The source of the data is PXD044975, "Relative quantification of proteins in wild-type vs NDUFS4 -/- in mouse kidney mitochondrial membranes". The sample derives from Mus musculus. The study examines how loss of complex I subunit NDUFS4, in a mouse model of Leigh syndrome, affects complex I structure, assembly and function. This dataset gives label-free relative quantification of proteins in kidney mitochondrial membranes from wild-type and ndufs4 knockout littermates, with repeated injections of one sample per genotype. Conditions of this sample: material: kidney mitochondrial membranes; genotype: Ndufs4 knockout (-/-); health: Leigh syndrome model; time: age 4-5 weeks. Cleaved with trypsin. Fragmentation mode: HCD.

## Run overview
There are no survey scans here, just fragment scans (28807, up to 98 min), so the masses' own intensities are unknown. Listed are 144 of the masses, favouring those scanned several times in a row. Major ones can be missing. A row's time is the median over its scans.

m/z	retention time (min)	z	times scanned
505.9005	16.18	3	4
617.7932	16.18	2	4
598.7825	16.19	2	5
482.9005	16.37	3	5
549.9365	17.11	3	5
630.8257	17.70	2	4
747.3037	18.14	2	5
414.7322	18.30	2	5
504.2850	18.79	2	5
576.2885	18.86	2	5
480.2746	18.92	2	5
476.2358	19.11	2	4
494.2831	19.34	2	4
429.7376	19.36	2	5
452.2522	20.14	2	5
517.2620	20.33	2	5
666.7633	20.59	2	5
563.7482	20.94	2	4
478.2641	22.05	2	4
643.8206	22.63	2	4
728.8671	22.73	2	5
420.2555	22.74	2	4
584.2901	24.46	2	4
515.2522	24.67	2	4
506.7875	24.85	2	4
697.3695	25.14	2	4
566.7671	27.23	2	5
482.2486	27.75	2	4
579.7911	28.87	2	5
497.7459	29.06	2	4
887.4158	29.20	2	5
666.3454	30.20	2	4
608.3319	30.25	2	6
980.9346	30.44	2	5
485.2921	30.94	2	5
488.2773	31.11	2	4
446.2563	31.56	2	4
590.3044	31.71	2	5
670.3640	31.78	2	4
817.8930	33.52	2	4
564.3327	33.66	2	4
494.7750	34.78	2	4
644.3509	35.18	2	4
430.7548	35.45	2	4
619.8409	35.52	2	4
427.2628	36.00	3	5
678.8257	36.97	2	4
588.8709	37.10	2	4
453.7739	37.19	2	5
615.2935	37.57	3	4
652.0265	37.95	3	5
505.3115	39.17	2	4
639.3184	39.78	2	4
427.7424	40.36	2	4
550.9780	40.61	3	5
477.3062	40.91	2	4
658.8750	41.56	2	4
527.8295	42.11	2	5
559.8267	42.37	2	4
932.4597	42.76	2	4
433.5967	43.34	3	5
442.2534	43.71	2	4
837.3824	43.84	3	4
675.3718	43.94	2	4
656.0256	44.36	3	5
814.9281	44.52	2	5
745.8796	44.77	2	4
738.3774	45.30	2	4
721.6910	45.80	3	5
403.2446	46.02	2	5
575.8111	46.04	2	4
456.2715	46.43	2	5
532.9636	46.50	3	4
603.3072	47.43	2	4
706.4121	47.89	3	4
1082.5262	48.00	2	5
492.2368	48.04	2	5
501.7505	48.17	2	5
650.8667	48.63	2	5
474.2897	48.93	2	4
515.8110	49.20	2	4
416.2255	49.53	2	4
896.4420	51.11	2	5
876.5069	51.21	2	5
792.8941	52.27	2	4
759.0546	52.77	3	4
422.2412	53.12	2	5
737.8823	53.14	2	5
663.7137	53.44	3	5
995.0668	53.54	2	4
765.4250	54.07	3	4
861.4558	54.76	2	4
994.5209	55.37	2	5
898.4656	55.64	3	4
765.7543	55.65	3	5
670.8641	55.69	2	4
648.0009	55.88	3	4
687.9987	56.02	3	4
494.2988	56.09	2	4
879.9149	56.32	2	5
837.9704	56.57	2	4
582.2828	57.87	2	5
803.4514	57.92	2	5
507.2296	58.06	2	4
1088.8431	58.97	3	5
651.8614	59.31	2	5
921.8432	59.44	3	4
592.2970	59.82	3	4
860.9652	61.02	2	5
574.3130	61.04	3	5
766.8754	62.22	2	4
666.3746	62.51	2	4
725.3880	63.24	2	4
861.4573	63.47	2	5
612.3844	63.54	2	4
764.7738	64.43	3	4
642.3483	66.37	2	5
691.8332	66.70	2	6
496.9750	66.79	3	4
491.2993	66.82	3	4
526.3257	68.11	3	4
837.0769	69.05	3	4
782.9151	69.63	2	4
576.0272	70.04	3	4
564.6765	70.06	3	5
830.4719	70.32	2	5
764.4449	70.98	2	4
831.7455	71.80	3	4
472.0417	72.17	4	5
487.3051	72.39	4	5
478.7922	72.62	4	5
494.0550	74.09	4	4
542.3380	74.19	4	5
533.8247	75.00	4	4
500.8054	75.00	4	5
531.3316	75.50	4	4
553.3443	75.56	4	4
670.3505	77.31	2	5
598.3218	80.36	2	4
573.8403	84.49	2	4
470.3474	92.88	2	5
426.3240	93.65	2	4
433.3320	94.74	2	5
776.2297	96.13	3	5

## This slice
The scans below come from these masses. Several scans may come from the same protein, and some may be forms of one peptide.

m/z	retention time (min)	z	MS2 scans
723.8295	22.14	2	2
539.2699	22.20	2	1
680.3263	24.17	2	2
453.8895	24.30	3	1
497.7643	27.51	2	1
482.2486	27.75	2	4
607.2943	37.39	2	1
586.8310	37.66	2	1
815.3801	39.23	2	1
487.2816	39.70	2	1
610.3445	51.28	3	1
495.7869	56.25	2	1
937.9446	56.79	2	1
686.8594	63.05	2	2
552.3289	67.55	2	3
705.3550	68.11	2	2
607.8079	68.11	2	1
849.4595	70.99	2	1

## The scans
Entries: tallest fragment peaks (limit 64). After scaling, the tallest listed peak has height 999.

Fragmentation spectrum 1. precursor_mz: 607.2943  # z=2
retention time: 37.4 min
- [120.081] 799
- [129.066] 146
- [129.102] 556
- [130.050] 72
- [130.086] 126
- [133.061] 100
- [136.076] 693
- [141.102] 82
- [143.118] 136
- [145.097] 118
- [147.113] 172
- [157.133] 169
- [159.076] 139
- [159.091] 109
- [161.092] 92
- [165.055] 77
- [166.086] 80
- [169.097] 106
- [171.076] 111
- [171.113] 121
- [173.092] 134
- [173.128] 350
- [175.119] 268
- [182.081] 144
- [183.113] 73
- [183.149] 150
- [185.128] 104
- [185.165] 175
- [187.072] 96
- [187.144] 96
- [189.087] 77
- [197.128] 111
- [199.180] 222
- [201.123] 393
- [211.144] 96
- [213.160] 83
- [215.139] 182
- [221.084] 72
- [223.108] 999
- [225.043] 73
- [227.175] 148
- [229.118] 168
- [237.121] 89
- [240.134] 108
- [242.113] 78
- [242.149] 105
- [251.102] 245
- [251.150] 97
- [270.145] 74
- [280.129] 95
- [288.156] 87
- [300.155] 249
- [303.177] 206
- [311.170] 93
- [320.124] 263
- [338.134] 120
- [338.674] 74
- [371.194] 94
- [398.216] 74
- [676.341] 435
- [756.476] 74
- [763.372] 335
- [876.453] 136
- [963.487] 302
Fragment ions:
120.081	imm F
136.076	imm Y
173.128	internal-SL-CO
175.119	y1
183.113	internal-SL-H2O
201.123	internal-SL
223.108	a2
251.102	b2
270.145	internal-SLS-H2O
288.156	internal-SLS
303.177	y2
320.124	b3-H2O
338.134	b3
338.674	y5++
676.341	y5
763.372	y6
876.453	y7
963.487	y8
Peptide: SYSLSPFEQR
Confidence: high, 99%
From: Cytochrome b-c1 complex subunit 8 (Uqcrq, Q9CQ69)

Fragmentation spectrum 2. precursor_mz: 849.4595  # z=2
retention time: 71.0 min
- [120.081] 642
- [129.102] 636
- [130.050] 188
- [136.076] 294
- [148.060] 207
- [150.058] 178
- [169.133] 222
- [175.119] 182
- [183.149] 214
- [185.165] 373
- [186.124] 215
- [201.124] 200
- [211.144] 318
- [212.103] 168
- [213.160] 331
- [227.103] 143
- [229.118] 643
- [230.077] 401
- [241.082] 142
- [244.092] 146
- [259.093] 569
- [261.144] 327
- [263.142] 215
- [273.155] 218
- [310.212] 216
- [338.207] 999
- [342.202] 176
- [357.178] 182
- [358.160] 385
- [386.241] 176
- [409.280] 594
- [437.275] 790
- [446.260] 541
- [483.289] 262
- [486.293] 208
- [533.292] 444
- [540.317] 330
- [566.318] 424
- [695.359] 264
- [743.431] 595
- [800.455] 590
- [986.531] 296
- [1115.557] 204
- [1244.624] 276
Fragment ions:
130.050	y1-H2O
148.060	y1
183.149	internal-PL-CO
185.165	internal-LV-CO
186.124	internal-GK
201.124	internal-LS
211.144	internal-PL
213.160	internal-LV
229.118	internal-VE
241.082	internal-EE-H2O
259.093	internal-EE
261.144	y2
273.155	internal-SGK
338.207	b3-NH3
342.202	internal-LVE
358.160	internal-VEE
386.241	internal-LSGK
437.275	b4-NH3
446.260	y4
483.289	internal-PLSGK
533.292	y5
566.318	b5-NH3
695.359	b6-NH3
743.431	y7
800.455	y8
986.531	y9
1244.624	y11
Peptide: QLLVEEWGPLSGKLE
Confidence: high, 99%
From: F-box only protein 50 (Nccrp1, G3X9C2)

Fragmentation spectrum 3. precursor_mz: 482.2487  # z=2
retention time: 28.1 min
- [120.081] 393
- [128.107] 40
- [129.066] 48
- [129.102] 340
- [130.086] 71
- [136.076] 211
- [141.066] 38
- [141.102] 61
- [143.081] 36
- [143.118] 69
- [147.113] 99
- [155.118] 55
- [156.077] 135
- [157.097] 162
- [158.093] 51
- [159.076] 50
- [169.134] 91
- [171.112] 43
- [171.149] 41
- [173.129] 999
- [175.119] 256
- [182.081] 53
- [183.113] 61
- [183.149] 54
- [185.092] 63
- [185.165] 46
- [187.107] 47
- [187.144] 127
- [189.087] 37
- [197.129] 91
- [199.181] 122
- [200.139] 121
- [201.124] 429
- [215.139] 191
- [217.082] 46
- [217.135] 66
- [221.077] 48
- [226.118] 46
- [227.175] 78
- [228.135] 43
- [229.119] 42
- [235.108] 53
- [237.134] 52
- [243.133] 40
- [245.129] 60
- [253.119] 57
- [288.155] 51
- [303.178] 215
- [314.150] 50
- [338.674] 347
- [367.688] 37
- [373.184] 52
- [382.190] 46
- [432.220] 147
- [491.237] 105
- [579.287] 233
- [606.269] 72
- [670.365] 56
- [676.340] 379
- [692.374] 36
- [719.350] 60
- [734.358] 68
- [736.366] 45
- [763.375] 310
Relative to scan 1, the neutral mass is about 250.09 Da lighter. The peaks in common include scan 1's y1, y2, y5, y5++ and y6.
Fragment ions:
120.081	imm F
157.097	internal-SP-CO
158.093	y1-NH3
173.129	a2
175.119	y1
183.113	b2-H2O
185.092	internal-SP
201.124	b2
217.135	internal-PF-CO
245.129	internal-PF
288.155	b3
303.178	y2
338.674	y5++
373.184	y6-H2O++
382.190	y6++
432.220	y3
579.287	y4
676.340	y5
763.375	y6
Peptide: SLSPFEQR
Confidence: high, 99%
From: Cytochrome b-c1 complex subunit 8 (Uqcrq, Q9CQ69)

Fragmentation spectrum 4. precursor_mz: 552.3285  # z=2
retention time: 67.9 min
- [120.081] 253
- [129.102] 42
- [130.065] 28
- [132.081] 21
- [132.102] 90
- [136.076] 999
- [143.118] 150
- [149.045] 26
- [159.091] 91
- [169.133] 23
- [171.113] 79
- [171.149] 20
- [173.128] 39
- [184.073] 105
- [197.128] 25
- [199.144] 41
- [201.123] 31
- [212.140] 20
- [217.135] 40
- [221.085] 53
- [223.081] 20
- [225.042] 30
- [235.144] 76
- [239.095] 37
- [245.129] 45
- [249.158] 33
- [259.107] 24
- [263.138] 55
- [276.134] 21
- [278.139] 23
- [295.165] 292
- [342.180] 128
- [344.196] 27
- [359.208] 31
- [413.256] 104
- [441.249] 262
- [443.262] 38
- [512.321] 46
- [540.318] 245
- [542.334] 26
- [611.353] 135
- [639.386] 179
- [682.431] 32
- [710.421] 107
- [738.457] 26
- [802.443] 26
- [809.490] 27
Fragment ions:
120.081	imm F
132.102	y1
136.076	imm Y
143.118	a2
171.113	b2
171.149	internal-VV-CO
199.144	internal-VV
217.135	internal-PF-CO
235.144	internal-VY-CO
245.129	internal-PF
263.138	internal-VY
295.165	y2
342.180	internal-PPF
344.196	internal-PFV
441.249	internal-PPFV
443.262	internal-PFVV
540.318	internal-PPFVV
542.334	internal-PFVVV
611.353	b6
639.386	internal-PPFVVV
682.431	a7
710.421	b7
809.490	b8
Peptide: VAPPFVVVYL
Confidence: high, 99%
From: Cytochrome b-c1 complex subunit 8 (Uqcrq, Q9CQ69)

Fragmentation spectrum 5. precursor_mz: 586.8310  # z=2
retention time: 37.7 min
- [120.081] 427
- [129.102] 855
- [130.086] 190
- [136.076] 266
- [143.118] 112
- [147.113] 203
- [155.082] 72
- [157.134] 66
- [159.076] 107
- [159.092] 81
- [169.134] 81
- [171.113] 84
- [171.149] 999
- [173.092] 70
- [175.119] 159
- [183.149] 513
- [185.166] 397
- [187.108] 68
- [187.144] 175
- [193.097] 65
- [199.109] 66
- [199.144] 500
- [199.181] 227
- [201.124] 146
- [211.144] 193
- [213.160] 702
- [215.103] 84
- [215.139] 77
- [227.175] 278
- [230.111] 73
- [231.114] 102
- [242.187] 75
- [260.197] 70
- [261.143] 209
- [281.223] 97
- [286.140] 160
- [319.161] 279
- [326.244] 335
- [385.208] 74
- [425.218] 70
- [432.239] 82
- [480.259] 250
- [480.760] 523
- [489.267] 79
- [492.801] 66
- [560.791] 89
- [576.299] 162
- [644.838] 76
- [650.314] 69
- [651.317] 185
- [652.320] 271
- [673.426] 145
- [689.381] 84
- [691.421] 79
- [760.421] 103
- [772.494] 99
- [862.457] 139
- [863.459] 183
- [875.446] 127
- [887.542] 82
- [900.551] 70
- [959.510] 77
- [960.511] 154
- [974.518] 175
Fragment ions:
171.149	a2
199.144	b2
286.140	internal-VDA
319.161	y3
385.208	internal-VVDA
489.267	y5
576.299	y6
689.381	y7
760.421	y8
875.446	y9
974.518	y10
Peptide: VVVDALSGLKGD
Confidence: high, 99%
From: Creatine kinase U-type, mitochondrial (Ckmt1, P30275)

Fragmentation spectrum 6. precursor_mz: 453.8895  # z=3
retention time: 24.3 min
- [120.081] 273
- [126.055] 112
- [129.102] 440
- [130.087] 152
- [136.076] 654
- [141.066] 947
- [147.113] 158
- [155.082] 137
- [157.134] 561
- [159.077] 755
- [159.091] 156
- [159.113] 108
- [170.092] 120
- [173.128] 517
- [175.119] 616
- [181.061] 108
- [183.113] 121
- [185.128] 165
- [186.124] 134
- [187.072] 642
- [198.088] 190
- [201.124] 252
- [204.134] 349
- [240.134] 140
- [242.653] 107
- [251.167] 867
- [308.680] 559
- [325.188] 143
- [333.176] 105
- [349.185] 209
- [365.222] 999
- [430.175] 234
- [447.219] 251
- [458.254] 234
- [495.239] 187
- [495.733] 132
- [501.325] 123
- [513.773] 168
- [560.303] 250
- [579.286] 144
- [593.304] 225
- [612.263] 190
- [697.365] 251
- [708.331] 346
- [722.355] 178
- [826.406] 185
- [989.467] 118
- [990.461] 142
Fragment ions:
129.102	y1-H2O
130.087	y1-NH3
136.076	imm Y
147.113	y1
159.077	a2
186.124	y2-H2O
187.072	b2
204.134	y2
333.176	y3
349.185	y6++
430.175	internal-YEH
447.219	y4
495.239	y8++
560.303	y5
697.365	y6
826.406	y7
989.467	y8
Peptide: ADAIYEHINEGK
Confidence: high, 99%
From: Cytochrome b-c1 complex subunit 9 (Uqcr10, Q8R1I1)

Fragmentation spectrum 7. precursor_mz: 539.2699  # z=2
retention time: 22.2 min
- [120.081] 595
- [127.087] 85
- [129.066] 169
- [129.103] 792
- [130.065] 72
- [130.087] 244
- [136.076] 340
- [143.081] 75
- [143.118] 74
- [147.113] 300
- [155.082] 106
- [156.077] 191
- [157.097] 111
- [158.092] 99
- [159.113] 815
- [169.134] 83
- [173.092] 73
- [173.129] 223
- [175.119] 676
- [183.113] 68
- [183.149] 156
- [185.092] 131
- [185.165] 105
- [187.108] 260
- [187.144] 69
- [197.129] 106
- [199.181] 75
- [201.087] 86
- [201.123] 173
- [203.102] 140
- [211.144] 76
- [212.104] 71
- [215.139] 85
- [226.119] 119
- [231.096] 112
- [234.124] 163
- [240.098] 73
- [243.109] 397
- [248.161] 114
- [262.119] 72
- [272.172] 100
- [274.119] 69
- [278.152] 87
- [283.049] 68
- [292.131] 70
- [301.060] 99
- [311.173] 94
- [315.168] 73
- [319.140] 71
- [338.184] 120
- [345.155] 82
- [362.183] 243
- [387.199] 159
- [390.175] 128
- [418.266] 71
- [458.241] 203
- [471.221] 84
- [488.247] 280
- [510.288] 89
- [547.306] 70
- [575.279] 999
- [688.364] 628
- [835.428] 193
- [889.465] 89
Fragment ions:
120.081	imm F
129.066	b2
158.092	y1-NH3
175.119	y1
243.109	b3
319.140	internal-GNF
362.183	a4
390.175	b4
471.221	y4-NH3
488.247	y4
575.279	y5
688.364	y6
835.428	y7
Peptide: AGNFISPSER
Confidence: high, 99%
From: 2,4-dienoyl-CoA reductase [(3E)-enoyl-CoA-producing], mitochondrial (Decr1, Q9CQ62)

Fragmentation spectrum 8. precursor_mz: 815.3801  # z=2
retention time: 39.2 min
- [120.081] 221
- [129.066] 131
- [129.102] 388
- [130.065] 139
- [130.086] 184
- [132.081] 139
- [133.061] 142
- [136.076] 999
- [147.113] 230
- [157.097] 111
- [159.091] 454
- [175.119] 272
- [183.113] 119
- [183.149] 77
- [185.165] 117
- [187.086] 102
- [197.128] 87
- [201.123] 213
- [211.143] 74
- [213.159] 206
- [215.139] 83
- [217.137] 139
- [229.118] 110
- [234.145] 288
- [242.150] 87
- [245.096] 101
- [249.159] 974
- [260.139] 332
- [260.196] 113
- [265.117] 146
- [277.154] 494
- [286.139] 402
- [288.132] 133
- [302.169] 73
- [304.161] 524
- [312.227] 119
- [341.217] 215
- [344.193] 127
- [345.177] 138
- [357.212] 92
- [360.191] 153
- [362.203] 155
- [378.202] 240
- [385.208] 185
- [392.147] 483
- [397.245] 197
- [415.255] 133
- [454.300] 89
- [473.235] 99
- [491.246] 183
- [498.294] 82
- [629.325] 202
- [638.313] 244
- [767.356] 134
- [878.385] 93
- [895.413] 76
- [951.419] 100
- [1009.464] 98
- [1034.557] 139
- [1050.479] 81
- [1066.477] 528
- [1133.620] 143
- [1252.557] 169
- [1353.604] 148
Fragment ions:
120.081	imm F
129.102	y1-H2O
130.086	y1-NH3
136.076	imm Y
147.113	y1
159.091	imm W
234.145	y2
249.159	a2
260.139	internal-TW-CO
265.117	internal-YT
277.154	b2
288.132	internal-TW
344.193	y3-H2O
345.177	y3-NH3
360.191	b3-H2O
362.203	y3
378.202	b3
473.235	y4-H2O
491.246	y4
638.313	y5
767.356	y6
878.385	y7-NH3
895.413	y7
1009.464	y8
1066.477	y9
1252.557	y10
1353.604	y11
Peptide: IYTWGNQEFEQSK
Confidence: high, 99%
From: Cytochrome b-c1 complex subunit 8 (Uqcrq, Q9CQ69)

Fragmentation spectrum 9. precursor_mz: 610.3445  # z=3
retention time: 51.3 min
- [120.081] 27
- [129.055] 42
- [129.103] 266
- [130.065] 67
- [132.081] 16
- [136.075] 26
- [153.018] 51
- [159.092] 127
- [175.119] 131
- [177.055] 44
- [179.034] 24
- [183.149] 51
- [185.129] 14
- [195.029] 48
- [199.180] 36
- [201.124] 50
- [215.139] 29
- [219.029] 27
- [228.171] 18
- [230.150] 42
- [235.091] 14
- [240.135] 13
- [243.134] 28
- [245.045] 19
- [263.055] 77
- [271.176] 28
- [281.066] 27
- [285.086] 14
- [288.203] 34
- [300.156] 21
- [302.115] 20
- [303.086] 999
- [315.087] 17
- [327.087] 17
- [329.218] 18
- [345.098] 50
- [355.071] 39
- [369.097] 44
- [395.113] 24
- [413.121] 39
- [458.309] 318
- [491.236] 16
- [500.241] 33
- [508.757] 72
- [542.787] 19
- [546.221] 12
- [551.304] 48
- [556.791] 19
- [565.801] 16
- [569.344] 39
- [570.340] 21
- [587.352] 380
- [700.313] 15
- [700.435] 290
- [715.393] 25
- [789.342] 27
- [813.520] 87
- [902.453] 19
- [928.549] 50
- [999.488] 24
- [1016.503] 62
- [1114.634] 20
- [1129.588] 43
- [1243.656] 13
Fragment ions:
159.092	imm W
175.119	y1
201.124	internal-VT
215.139	internal-IE-CO
228.171	b2
230.150	internal-TK
243.134	internal-IE
271.176	y2-NH3
288.203	y2
300.156	internal-IEG
302.115	internal-WD
329.218	b3
458.309	y4
500.241	b8-NH3++
508.757	b8++
556.791	b9-NH3++
569.344	y5-H2O
587.352	y5
700.435	y6
715.393	b6
813.520	y7
928.549	y8
999.488	b8-NH3
1016.503	b8
1114.634	y9
1129.588	b9
1243.656	y10
Peptide: KVTKEEWDIIEGLIR
Confidence: high, 99%
From: 2,4-dienoyl-CoA reductase [(3E)-enoyl-CoA-producing], mitochondrial (Decr1, Q9CQ62)

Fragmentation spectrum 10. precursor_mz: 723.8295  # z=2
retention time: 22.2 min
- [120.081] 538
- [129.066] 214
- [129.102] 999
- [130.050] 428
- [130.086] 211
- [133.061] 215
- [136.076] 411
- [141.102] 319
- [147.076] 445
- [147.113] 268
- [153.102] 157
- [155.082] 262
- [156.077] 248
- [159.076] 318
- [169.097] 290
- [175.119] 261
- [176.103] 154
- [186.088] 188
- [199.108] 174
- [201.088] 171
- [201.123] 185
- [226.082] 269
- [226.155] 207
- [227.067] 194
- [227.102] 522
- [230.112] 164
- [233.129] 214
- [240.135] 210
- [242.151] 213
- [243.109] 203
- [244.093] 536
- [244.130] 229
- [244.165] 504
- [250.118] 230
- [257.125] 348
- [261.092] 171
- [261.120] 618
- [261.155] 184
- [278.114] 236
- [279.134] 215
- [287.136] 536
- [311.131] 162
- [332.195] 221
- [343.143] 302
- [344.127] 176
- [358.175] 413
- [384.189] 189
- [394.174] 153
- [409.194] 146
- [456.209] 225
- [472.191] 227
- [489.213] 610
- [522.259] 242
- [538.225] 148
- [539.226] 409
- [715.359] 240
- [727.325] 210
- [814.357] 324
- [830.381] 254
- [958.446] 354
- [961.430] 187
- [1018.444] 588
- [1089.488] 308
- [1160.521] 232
Fragment ions:
129.066	y1-H2O
130.050	y1-NH3
147.076	y1
227.102	b2-NH3
243.109	y2-H2O
244.093	y2-NH3
244.130	b2
261.120	y2
343.143	internal-PMN
456.209	b4-H2O
472.191	y4-NH3
489.213	y4
715.359	b6
830.381	b7
958.446	b8
Peptide: KDETQLDQPMNQ
Confidence: high, 99%
From: Multidrug and toxin extrusion protein 1 (Slc47a1, Q8K0H1)

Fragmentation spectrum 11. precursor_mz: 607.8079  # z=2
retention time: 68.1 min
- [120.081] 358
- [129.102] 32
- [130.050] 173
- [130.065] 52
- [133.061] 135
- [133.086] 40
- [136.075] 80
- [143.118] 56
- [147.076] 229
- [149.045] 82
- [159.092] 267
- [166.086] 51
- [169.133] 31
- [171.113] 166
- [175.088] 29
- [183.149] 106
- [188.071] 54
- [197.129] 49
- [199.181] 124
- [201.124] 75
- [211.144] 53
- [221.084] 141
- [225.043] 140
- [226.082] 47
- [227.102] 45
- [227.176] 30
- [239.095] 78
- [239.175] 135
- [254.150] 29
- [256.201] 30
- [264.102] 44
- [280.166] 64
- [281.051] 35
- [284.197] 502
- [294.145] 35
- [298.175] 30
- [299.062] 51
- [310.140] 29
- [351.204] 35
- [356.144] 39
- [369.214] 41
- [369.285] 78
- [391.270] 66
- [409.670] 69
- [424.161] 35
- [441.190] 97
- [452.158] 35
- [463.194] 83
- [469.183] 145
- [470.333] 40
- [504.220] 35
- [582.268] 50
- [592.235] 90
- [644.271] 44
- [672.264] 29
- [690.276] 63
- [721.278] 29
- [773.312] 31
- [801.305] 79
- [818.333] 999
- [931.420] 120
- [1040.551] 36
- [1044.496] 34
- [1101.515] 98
Fragment ions: nothing assigned
Peptide: unknown

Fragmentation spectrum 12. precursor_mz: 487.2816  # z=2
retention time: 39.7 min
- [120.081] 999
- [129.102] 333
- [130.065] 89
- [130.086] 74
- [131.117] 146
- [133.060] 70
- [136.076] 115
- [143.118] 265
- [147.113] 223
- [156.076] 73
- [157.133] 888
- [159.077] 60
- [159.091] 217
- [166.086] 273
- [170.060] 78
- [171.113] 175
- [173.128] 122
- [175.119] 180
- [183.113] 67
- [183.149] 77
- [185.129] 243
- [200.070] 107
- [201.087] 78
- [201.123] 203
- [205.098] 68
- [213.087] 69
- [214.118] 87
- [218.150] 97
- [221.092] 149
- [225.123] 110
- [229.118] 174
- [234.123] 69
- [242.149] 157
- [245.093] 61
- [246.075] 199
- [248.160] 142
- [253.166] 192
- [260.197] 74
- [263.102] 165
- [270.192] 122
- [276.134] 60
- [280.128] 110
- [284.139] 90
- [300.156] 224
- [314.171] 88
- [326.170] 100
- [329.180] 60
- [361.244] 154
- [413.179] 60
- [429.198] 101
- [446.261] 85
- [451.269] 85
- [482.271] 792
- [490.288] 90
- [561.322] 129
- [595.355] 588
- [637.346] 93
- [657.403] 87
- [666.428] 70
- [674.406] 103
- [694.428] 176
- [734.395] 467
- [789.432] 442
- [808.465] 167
Fragment ions:
129.102	y1-H2O
130.086	y1-NH3
147.113	y1
157.133	a2
185.129	b2
248.160	y2
300.156	b3
314.171	internal-LAE
361.244	y3
429.198	internal-DLAE
490.288	y4
561.322	y5
674.406	y6
789.432	y7
Peptide: ALDLAELTK
Confidence: high, 99%
From: FUN14 domain-containing protein 2 (Fundc2, Q9D6K8)

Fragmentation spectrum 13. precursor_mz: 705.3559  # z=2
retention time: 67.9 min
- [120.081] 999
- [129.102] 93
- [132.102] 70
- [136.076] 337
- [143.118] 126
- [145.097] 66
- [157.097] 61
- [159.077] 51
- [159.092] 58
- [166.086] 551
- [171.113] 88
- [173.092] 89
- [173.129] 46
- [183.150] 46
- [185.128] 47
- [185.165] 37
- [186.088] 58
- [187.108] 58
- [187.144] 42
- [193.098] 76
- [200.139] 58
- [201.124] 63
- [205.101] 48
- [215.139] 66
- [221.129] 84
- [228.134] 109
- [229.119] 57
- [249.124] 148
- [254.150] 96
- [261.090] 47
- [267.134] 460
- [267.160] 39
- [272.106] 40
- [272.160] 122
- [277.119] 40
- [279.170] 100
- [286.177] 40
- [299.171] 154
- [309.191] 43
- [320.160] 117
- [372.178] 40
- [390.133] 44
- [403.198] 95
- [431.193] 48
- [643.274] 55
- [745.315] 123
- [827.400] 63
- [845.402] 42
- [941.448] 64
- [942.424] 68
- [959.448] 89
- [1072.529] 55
Fragment ions:
120.081	imm F
143.118	a2
145.097	internal-AT-CO
159.077	internal-GT
166.086	y1
171.113	b2
173.092	internal-AT
185.128	internal-LA
186.088	internal-AN
200.139	internal-NL-CO
228.134	internal-NL
249.124	y2-H2O
254.150	b3-H2O
261.090	internal-ME
267.134	y2
272.160	b3
286.177	internal-LAT
299.171	internal-LAN
320.160	y3-H2O
372.178	internal-EEL
390.133	internal-MEE
403.198	b4
643.274	b6-H2O
827.400	b8-H2O
845.402	b8
941.448	b9-H2O
942.424	b9-NH3
959.448	b9
1072.529	b10
Peptide: LGTMEELANLATF
Confidence: high, 99%
From: 2,4-dienoyl-CoA reductase [(3E)-enoyl-CoA-producing], mitochondrial (Decr1, Q9CQ62)

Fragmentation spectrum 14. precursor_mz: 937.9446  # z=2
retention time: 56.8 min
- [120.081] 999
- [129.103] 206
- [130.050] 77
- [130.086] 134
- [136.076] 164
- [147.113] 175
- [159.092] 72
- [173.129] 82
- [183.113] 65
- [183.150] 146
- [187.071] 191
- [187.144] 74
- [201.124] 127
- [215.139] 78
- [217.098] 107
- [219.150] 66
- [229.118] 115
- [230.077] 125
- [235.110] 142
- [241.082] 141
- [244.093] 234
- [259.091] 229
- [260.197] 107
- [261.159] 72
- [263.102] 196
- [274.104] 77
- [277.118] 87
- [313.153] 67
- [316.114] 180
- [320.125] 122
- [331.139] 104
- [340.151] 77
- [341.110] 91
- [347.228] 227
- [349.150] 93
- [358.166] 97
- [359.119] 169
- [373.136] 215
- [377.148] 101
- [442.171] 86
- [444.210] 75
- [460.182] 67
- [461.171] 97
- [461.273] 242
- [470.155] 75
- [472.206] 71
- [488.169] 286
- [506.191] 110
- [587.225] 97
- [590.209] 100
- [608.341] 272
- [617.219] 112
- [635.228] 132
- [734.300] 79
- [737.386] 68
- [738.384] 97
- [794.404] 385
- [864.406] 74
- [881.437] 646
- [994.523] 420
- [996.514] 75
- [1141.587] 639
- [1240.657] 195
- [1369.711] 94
Fragment ions:
120.081	imm F
129.103	y1-H2O
130.086	y1-NH3
147.113	y1
173.129	internal-LS-CO
183.113	internal-LS-H2O
187.071	internal-GE
201.124	internal-LS
229.118	internal-EV
230.077	internal-DGG
235.110	a2
241.082	internal-EE-H2O
244.093	internal-GGE
259.091	internal-EE
260.197	y2
261.159	internal-FL
263.102	b2
274.104	internal-SGE
277.118	internal-EF
316.114	internal-GEE
320.125	b3
347.228	y3
349.150	a4
359.119	internal-DGGE
373.136	internal-GGEE
377.148	b4
461.273	y4
506.191	b5
608.341	y5
617.219	b6-H2O
635.228	b6
734.300	b7
737.386	y6
794.404	y7
864.406	y16++
881.437	y8
994.523	y9
1141.587	y10
1240.657	y11
1369.711	y12
Peptide: FDGGEEVFLSGEFNSLK
Confidence: high, 99%
From: 2,4-dienoyl-CoA reductase [(3E)-enoyl-CoA-producing], mitochondrial (Decr1, Q9CQ62)

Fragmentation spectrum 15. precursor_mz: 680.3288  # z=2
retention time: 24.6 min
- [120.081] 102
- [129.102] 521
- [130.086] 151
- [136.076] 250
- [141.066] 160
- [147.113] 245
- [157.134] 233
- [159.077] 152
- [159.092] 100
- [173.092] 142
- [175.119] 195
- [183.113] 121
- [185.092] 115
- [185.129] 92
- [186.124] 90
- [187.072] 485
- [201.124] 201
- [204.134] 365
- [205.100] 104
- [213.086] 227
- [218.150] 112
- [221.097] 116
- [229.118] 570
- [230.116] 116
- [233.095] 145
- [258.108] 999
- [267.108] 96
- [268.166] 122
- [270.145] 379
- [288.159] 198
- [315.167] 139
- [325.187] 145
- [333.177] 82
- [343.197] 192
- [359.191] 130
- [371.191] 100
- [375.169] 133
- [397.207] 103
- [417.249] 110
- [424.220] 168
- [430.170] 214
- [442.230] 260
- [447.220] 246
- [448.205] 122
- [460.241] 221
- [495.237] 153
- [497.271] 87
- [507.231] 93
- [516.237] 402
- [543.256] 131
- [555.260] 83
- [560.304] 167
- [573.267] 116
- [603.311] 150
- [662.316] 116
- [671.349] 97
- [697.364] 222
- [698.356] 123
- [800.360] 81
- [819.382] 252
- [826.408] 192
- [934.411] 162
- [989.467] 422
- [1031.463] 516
The same neutral mass as scan 6, in a different charge state and at about the same time. The peaks in common include scan 6's y2, y3, y4, y5, y6, y7, y8 and y8++.
Fragment ions:
129.102	y1-H2O
130.086	y1-NH3
136.076	imm Y
147.113	y1
159.077	a2
186.124	y2-H2O
187.072	b2
204.134	y2
230.116	a3
258.108	b3
315.167	y3-H2O
333.177	y3
343.197	a4
371.191	b4
430.170	internal-YEH
447.220	y4
495.237	y8++
543.256	internal-IYEH
560.304	y5
697.364	y6
800.360	b7
826.408	y7
989.467	y8
Peptide: ADAIYEHINEGK
Confidence: high, 99%
From: Cytochrome b-c1 complex subunit 9 (Uqcr10, Q8R1I1)

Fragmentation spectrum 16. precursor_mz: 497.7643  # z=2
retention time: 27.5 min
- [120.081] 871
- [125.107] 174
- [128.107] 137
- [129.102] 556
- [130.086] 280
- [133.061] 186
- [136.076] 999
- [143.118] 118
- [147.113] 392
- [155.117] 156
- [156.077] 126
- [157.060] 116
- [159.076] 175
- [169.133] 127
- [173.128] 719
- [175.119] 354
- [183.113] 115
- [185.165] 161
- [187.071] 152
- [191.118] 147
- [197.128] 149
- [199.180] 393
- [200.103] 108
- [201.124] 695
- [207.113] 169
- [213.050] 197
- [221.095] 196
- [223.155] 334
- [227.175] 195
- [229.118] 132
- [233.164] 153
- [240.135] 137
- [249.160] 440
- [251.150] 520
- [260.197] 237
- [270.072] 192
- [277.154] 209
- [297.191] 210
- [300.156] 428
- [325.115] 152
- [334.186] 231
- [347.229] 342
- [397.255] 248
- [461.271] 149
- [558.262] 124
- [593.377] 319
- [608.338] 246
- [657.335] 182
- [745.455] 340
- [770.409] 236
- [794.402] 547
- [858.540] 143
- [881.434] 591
Against scan 14, this peptide measures about 880.36 Da lighter. Recurring here: that scan's y1, y2, y3, y4, y5, y7 and y8.
Fragment ions:
120.081	imm F
129.102	y1-H2O
130.086	y1-NH3
147.113	y1
173.128	a2
183.113	b2-H2O
201.124	b2
240.135	b3-H2O
260.197	y2
347.229	y3
461.271	y4
608.338	y5
794.402	y7
881.434	y8
Peptide: LSGEFNSLK
Confidence: high, 99%
From: 2,4-dienoyl-CoA reductase [(3E)-enoyl-CoA-producing], mitochondrial (Decr1, Q9CQ62)

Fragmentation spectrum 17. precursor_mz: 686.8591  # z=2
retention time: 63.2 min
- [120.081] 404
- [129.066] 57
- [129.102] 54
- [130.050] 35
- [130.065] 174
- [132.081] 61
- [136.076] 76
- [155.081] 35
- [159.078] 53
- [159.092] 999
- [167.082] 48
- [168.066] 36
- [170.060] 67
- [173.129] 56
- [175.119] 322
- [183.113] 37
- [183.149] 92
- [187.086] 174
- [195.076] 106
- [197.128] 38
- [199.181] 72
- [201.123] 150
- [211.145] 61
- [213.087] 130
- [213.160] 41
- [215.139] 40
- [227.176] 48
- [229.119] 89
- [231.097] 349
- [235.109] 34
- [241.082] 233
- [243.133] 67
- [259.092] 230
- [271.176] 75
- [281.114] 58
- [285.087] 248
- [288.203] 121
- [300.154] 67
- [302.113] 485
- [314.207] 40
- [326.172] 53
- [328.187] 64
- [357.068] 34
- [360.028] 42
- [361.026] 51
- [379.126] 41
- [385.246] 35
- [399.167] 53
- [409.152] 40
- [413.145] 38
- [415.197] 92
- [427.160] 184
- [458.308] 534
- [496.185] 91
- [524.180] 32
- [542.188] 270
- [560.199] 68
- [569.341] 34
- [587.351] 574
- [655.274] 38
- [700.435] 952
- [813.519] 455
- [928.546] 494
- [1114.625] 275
Relative to scan 9, the neutral mass is about 456.31 Da lighter. The peaks in common include scan 9's y1, y2, y4, y5, y6, y7, y8 and y9. Shifted by that mass: that scan's b6 to 259.092 (b2 here), b8 to 560.199 (b4 here).
Fragment ions:
159.092	imm W
175.119	y1
199.181	internal-II-CO
201.123	internal-DI-CO
215.139	internal-IE-CO
227.176	internal-II
229.119	internal-DI
231.097	a2
241.082	b2-H2O
243.133	internal-IE
259.092	b2
271.176	y2-NH3
288.203	y2
300.154	internal-IEG
302.113	internal-WD
415.197	internal-WDI
427.160	b3-H2O
458.308	y4
542.188	b4-H2O
560.199	b4
569.341	y5-H2O
587.351	y5
655.274	b5-H2O
700.435	y6
813.519	y7
928.546	y8
1114.625	y9
Peptide: EEWDIIEGLIR
Confidence: high, 99%
From: 2,4-dienoyl-CoA reductase [(3E)-enoyl-CoA-producing], mitochondrial (Decr1, Q9CQ62)

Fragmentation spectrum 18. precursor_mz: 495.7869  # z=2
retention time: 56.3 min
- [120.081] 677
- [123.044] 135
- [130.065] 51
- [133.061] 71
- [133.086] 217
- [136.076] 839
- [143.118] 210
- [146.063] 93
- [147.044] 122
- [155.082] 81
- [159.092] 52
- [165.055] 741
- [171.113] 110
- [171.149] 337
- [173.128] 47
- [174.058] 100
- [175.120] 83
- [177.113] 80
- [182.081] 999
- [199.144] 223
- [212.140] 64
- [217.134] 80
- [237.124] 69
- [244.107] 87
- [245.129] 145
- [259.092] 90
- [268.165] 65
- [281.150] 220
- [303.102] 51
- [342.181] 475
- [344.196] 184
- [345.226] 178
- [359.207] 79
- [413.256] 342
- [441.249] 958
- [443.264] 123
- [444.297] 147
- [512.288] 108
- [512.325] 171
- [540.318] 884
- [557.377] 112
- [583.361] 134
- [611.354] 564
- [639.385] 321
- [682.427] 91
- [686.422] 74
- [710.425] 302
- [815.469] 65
Against scan 4, the neutral mass is about 113.08 Da lighter. Shared peaks include scan 4's b2, b6 and b7. Moved by the same mass: that scan's y2 to 182.081 (y1 here).
Fragment ions:
120.081	imm F
136.076	imm Y
143.118	a2
171.113	b2
182.081	y1
268.165	b3
281.150	y2
342.181	internal-PPF
344.196	internal-PFV
441.249	internal-PPFV
443.264	internal-PFVV
512.288	b5
540.318	internal-PPFVV
583.361	a6
611.354	b6
639.385	internal-PPFVVV
682.427	a7
710.425	b7
Peptide: VAPPFVVVY
Confidence: high, 99%
From: Cytochrome b-c1 complex subunit 8 (Uqcrq, Q9CQ69)

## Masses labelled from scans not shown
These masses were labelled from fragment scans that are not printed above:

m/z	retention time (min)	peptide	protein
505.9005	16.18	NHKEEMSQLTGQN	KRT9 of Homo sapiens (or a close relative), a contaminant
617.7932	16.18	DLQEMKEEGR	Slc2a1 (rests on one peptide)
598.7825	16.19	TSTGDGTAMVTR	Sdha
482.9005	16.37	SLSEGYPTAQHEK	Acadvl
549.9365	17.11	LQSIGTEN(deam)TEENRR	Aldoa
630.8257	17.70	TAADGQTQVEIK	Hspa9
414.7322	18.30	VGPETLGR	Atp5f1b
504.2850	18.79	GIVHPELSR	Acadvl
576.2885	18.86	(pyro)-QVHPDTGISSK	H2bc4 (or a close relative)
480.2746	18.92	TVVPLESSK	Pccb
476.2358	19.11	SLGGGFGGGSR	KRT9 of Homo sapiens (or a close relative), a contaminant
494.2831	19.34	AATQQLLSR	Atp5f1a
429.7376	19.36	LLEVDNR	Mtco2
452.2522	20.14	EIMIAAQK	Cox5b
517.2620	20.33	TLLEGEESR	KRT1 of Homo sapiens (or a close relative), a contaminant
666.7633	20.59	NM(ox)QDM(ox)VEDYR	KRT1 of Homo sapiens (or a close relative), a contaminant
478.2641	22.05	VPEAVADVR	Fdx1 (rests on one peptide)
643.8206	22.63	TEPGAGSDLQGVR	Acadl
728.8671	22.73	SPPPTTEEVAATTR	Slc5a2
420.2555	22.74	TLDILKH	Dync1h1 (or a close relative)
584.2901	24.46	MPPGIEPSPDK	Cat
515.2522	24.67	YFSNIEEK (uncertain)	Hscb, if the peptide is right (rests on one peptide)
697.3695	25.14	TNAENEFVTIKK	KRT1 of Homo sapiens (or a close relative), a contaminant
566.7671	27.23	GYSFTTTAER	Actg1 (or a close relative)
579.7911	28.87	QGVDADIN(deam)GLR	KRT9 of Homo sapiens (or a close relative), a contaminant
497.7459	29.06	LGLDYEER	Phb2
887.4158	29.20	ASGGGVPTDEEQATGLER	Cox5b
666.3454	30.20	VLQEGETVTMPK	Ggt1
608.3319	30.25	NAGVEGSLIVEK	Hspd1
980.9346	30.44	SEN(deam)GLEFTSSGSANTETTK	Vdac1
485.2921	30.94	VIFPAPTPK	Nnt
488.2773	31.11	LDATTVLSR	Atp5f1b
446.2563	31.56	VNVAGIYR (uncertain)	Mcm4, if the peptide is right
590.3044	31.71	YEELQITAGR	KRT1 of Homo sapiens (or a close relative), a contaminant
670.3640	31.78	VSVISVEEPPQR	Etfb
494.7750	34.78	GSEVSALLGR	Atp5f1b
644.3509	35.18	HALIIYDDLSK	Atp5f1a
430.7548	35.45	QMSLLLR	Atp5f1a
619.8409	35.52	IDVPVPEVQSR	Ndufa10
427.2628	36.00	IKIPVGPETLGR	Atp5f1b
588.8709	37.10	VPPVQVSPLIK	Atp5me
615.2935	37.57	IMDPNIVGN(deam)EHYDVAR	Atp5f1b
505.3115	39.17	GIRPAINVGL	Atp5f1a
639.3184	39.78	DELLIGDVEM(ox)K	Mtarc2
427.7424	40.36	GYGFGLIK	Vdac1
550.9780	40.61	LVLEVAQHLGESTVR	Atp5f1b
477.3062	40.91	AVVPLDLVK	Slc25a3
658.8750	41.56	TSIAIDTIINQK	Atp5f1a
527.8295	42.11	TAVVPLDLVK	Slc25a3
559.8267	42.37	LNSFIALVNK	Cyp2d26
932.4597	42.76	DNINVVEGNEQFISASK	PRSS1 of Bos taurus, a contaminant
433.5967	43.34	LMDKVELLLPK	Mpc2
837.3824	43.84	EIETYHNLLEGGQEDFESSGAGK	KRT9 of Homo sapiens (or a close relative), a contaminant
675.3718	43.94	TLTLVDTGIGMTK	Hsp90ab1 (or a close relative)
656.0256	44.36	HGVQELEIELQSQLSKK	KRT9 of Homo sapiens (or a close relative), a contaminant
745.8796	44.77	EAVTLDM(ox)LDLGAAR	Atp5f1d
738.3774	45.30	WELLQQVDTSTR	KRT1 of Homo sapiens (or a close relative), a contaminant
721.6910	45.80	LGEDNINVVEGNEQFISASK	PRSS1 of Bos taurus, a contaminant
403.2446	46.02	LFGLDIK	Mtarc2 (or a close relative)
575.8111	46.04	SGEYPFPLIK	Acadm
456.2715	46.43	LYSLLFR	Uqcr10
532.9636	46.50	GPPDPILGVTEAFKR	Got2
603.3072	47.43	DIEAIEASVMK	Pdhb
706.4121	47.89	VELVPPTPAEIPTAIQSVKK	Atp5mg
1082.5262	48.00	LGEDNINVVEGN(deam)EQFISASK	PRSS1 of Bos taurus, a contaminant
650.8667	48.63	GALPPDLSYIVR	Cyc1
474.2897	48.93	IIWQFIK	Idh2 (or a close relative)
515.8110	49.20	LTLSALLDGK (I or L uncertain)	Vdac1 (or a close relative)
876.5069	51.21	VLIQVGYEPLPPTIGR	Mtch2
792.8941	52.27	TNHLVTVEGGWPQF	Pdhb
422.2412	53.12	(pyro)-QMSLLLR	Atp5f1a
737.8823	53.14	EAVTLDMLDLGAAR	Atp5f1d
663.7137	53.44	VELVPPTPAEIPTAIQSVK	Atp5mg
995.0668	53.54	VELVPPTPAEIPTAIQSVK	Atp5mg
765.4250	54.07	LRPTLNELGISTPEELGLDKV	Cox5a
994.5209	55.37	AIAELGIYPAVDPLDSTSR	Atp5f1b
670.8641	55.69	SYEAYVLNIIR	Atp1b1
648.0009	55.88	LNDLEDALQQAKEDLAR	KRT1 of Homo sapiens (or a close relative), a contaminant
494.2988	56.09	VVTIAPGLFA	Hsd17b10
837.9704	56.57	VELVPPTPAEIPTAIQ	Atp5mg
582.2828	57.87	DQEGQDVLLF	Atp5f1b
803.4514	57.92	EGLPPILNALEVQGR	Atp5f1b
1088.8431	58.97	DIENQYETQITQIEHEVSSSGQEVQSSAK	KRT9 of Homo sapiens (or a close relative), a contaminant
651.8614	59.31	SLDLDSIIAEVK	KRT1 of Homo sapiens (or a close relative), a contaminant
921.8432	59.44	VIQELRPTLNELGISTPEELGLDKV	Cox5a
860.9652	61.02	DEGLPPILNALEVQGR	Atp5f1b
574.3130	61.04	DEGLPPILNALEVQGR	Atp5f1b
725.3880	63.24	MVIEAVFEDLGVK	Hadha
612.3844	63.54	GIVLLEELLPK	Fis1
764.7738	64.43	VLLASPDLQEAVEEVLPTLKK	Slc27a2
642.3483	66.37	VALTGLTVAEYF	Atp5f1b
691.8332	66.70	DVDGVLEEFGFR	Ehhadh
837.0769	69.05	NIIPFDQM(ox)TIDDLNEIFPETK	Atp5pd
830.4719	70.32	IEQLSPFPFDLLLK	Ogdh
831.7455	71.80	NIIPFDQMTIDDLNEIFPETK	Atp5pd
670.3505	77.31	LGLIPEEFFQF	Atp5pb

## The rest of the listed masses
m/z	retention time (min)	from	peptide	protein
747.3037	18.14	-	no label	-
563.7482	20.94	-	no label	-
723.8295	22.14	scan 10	KDETQLDQPMNQ	Slc47a1
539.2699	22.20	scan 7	AGNFISPSER	Decr1
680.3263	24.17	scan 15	ADAIYEHINEGK	Uqcr10
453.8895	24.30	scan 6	ADAIYEHINEGK	Uqcr10
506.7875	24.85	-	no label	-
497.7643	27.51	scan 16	LSGEFNSLK	Decr1
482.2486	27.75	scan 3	SLSPFEQR	Uqcrq
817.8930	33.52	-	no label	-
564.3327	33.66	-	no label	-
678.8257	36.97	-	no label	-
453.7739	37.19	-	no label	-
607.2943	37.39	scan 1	SYSLSPFEQR	Uqcrq
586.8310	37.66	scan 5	VVVDALSGLKGD	Ckmt1
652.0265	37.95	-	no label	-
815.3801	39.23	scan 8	IYTWGNQEFEQSK	Uqcrq
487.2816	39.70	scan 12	ALDLAELTK	Fundc2
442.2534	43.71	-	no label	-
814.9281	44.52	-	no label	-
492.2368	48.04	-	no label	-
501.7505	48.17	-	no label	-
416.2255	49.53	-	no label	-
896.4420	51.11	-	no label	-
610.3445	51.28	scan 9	KVTKEEWDIIEGLIR	Decr1
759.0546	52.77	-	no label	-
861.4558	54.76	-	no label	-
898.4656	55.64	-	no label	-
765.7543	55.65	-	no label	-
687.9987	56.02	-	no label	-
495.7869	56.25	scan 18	VAPPFVVVY	Uqcrq
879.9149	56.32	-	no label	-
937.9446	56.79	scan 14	FDGGEEVFLSGEFNSLK	Decr1
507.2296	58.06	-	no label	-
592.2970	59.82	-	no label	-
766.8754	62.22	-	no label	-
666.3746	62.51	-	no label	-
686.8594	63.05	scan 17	EEWDIIEGLIR	Decr1
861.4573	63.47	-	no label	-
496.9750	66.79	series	likely an ethoxylated polymer, in a series 44.026 Da apart in neutral mass	-
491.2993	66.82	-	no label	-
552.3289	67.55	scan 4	VAPPFVVVYL	Uqcrq
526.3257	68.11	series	likely an ethoxylated polymer, in a series 44.026 Da apart in neutral mass	-
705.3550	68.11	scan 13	LGTMEELANLATF	Decr1
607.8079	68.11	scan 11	no label	-
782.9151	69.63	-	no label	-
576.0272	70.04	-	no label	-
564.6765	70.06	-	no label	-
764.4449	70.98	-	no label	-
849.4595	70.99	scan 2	QLLVEEWGPLSGKLE	Nccrp1
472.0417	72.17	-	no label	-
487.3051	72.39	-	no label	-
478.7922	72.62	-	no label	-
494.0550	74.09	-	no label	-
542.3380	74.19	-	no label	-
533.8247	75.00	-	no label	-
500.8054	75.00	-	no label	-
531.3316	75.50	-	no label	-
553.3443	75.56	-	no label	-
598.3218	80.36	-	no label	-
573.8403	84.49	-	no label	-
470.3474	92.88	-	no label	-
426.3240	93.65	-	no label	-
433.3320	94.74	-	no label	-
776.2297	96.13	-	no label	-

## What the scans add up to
- Scans 1, 3, 4, 8 and 18: 5 peptides of Cytochrome b-c1 complex subunit 8 (Uqcrq, Q9CQ69). These scans cover residues 16-25 and 49-71 of its 82 residues.
- Scans 7, 9, 13, 14, 16 and 17: 6 peptides of 2,4-dienoyl-CoA reductase [(3E)-enoyl-CoA-producing], mitochondrial (Decr1, Q9CQ62). These scans cover residues 146-155, 271-283 and 299-330 of its 335 residues.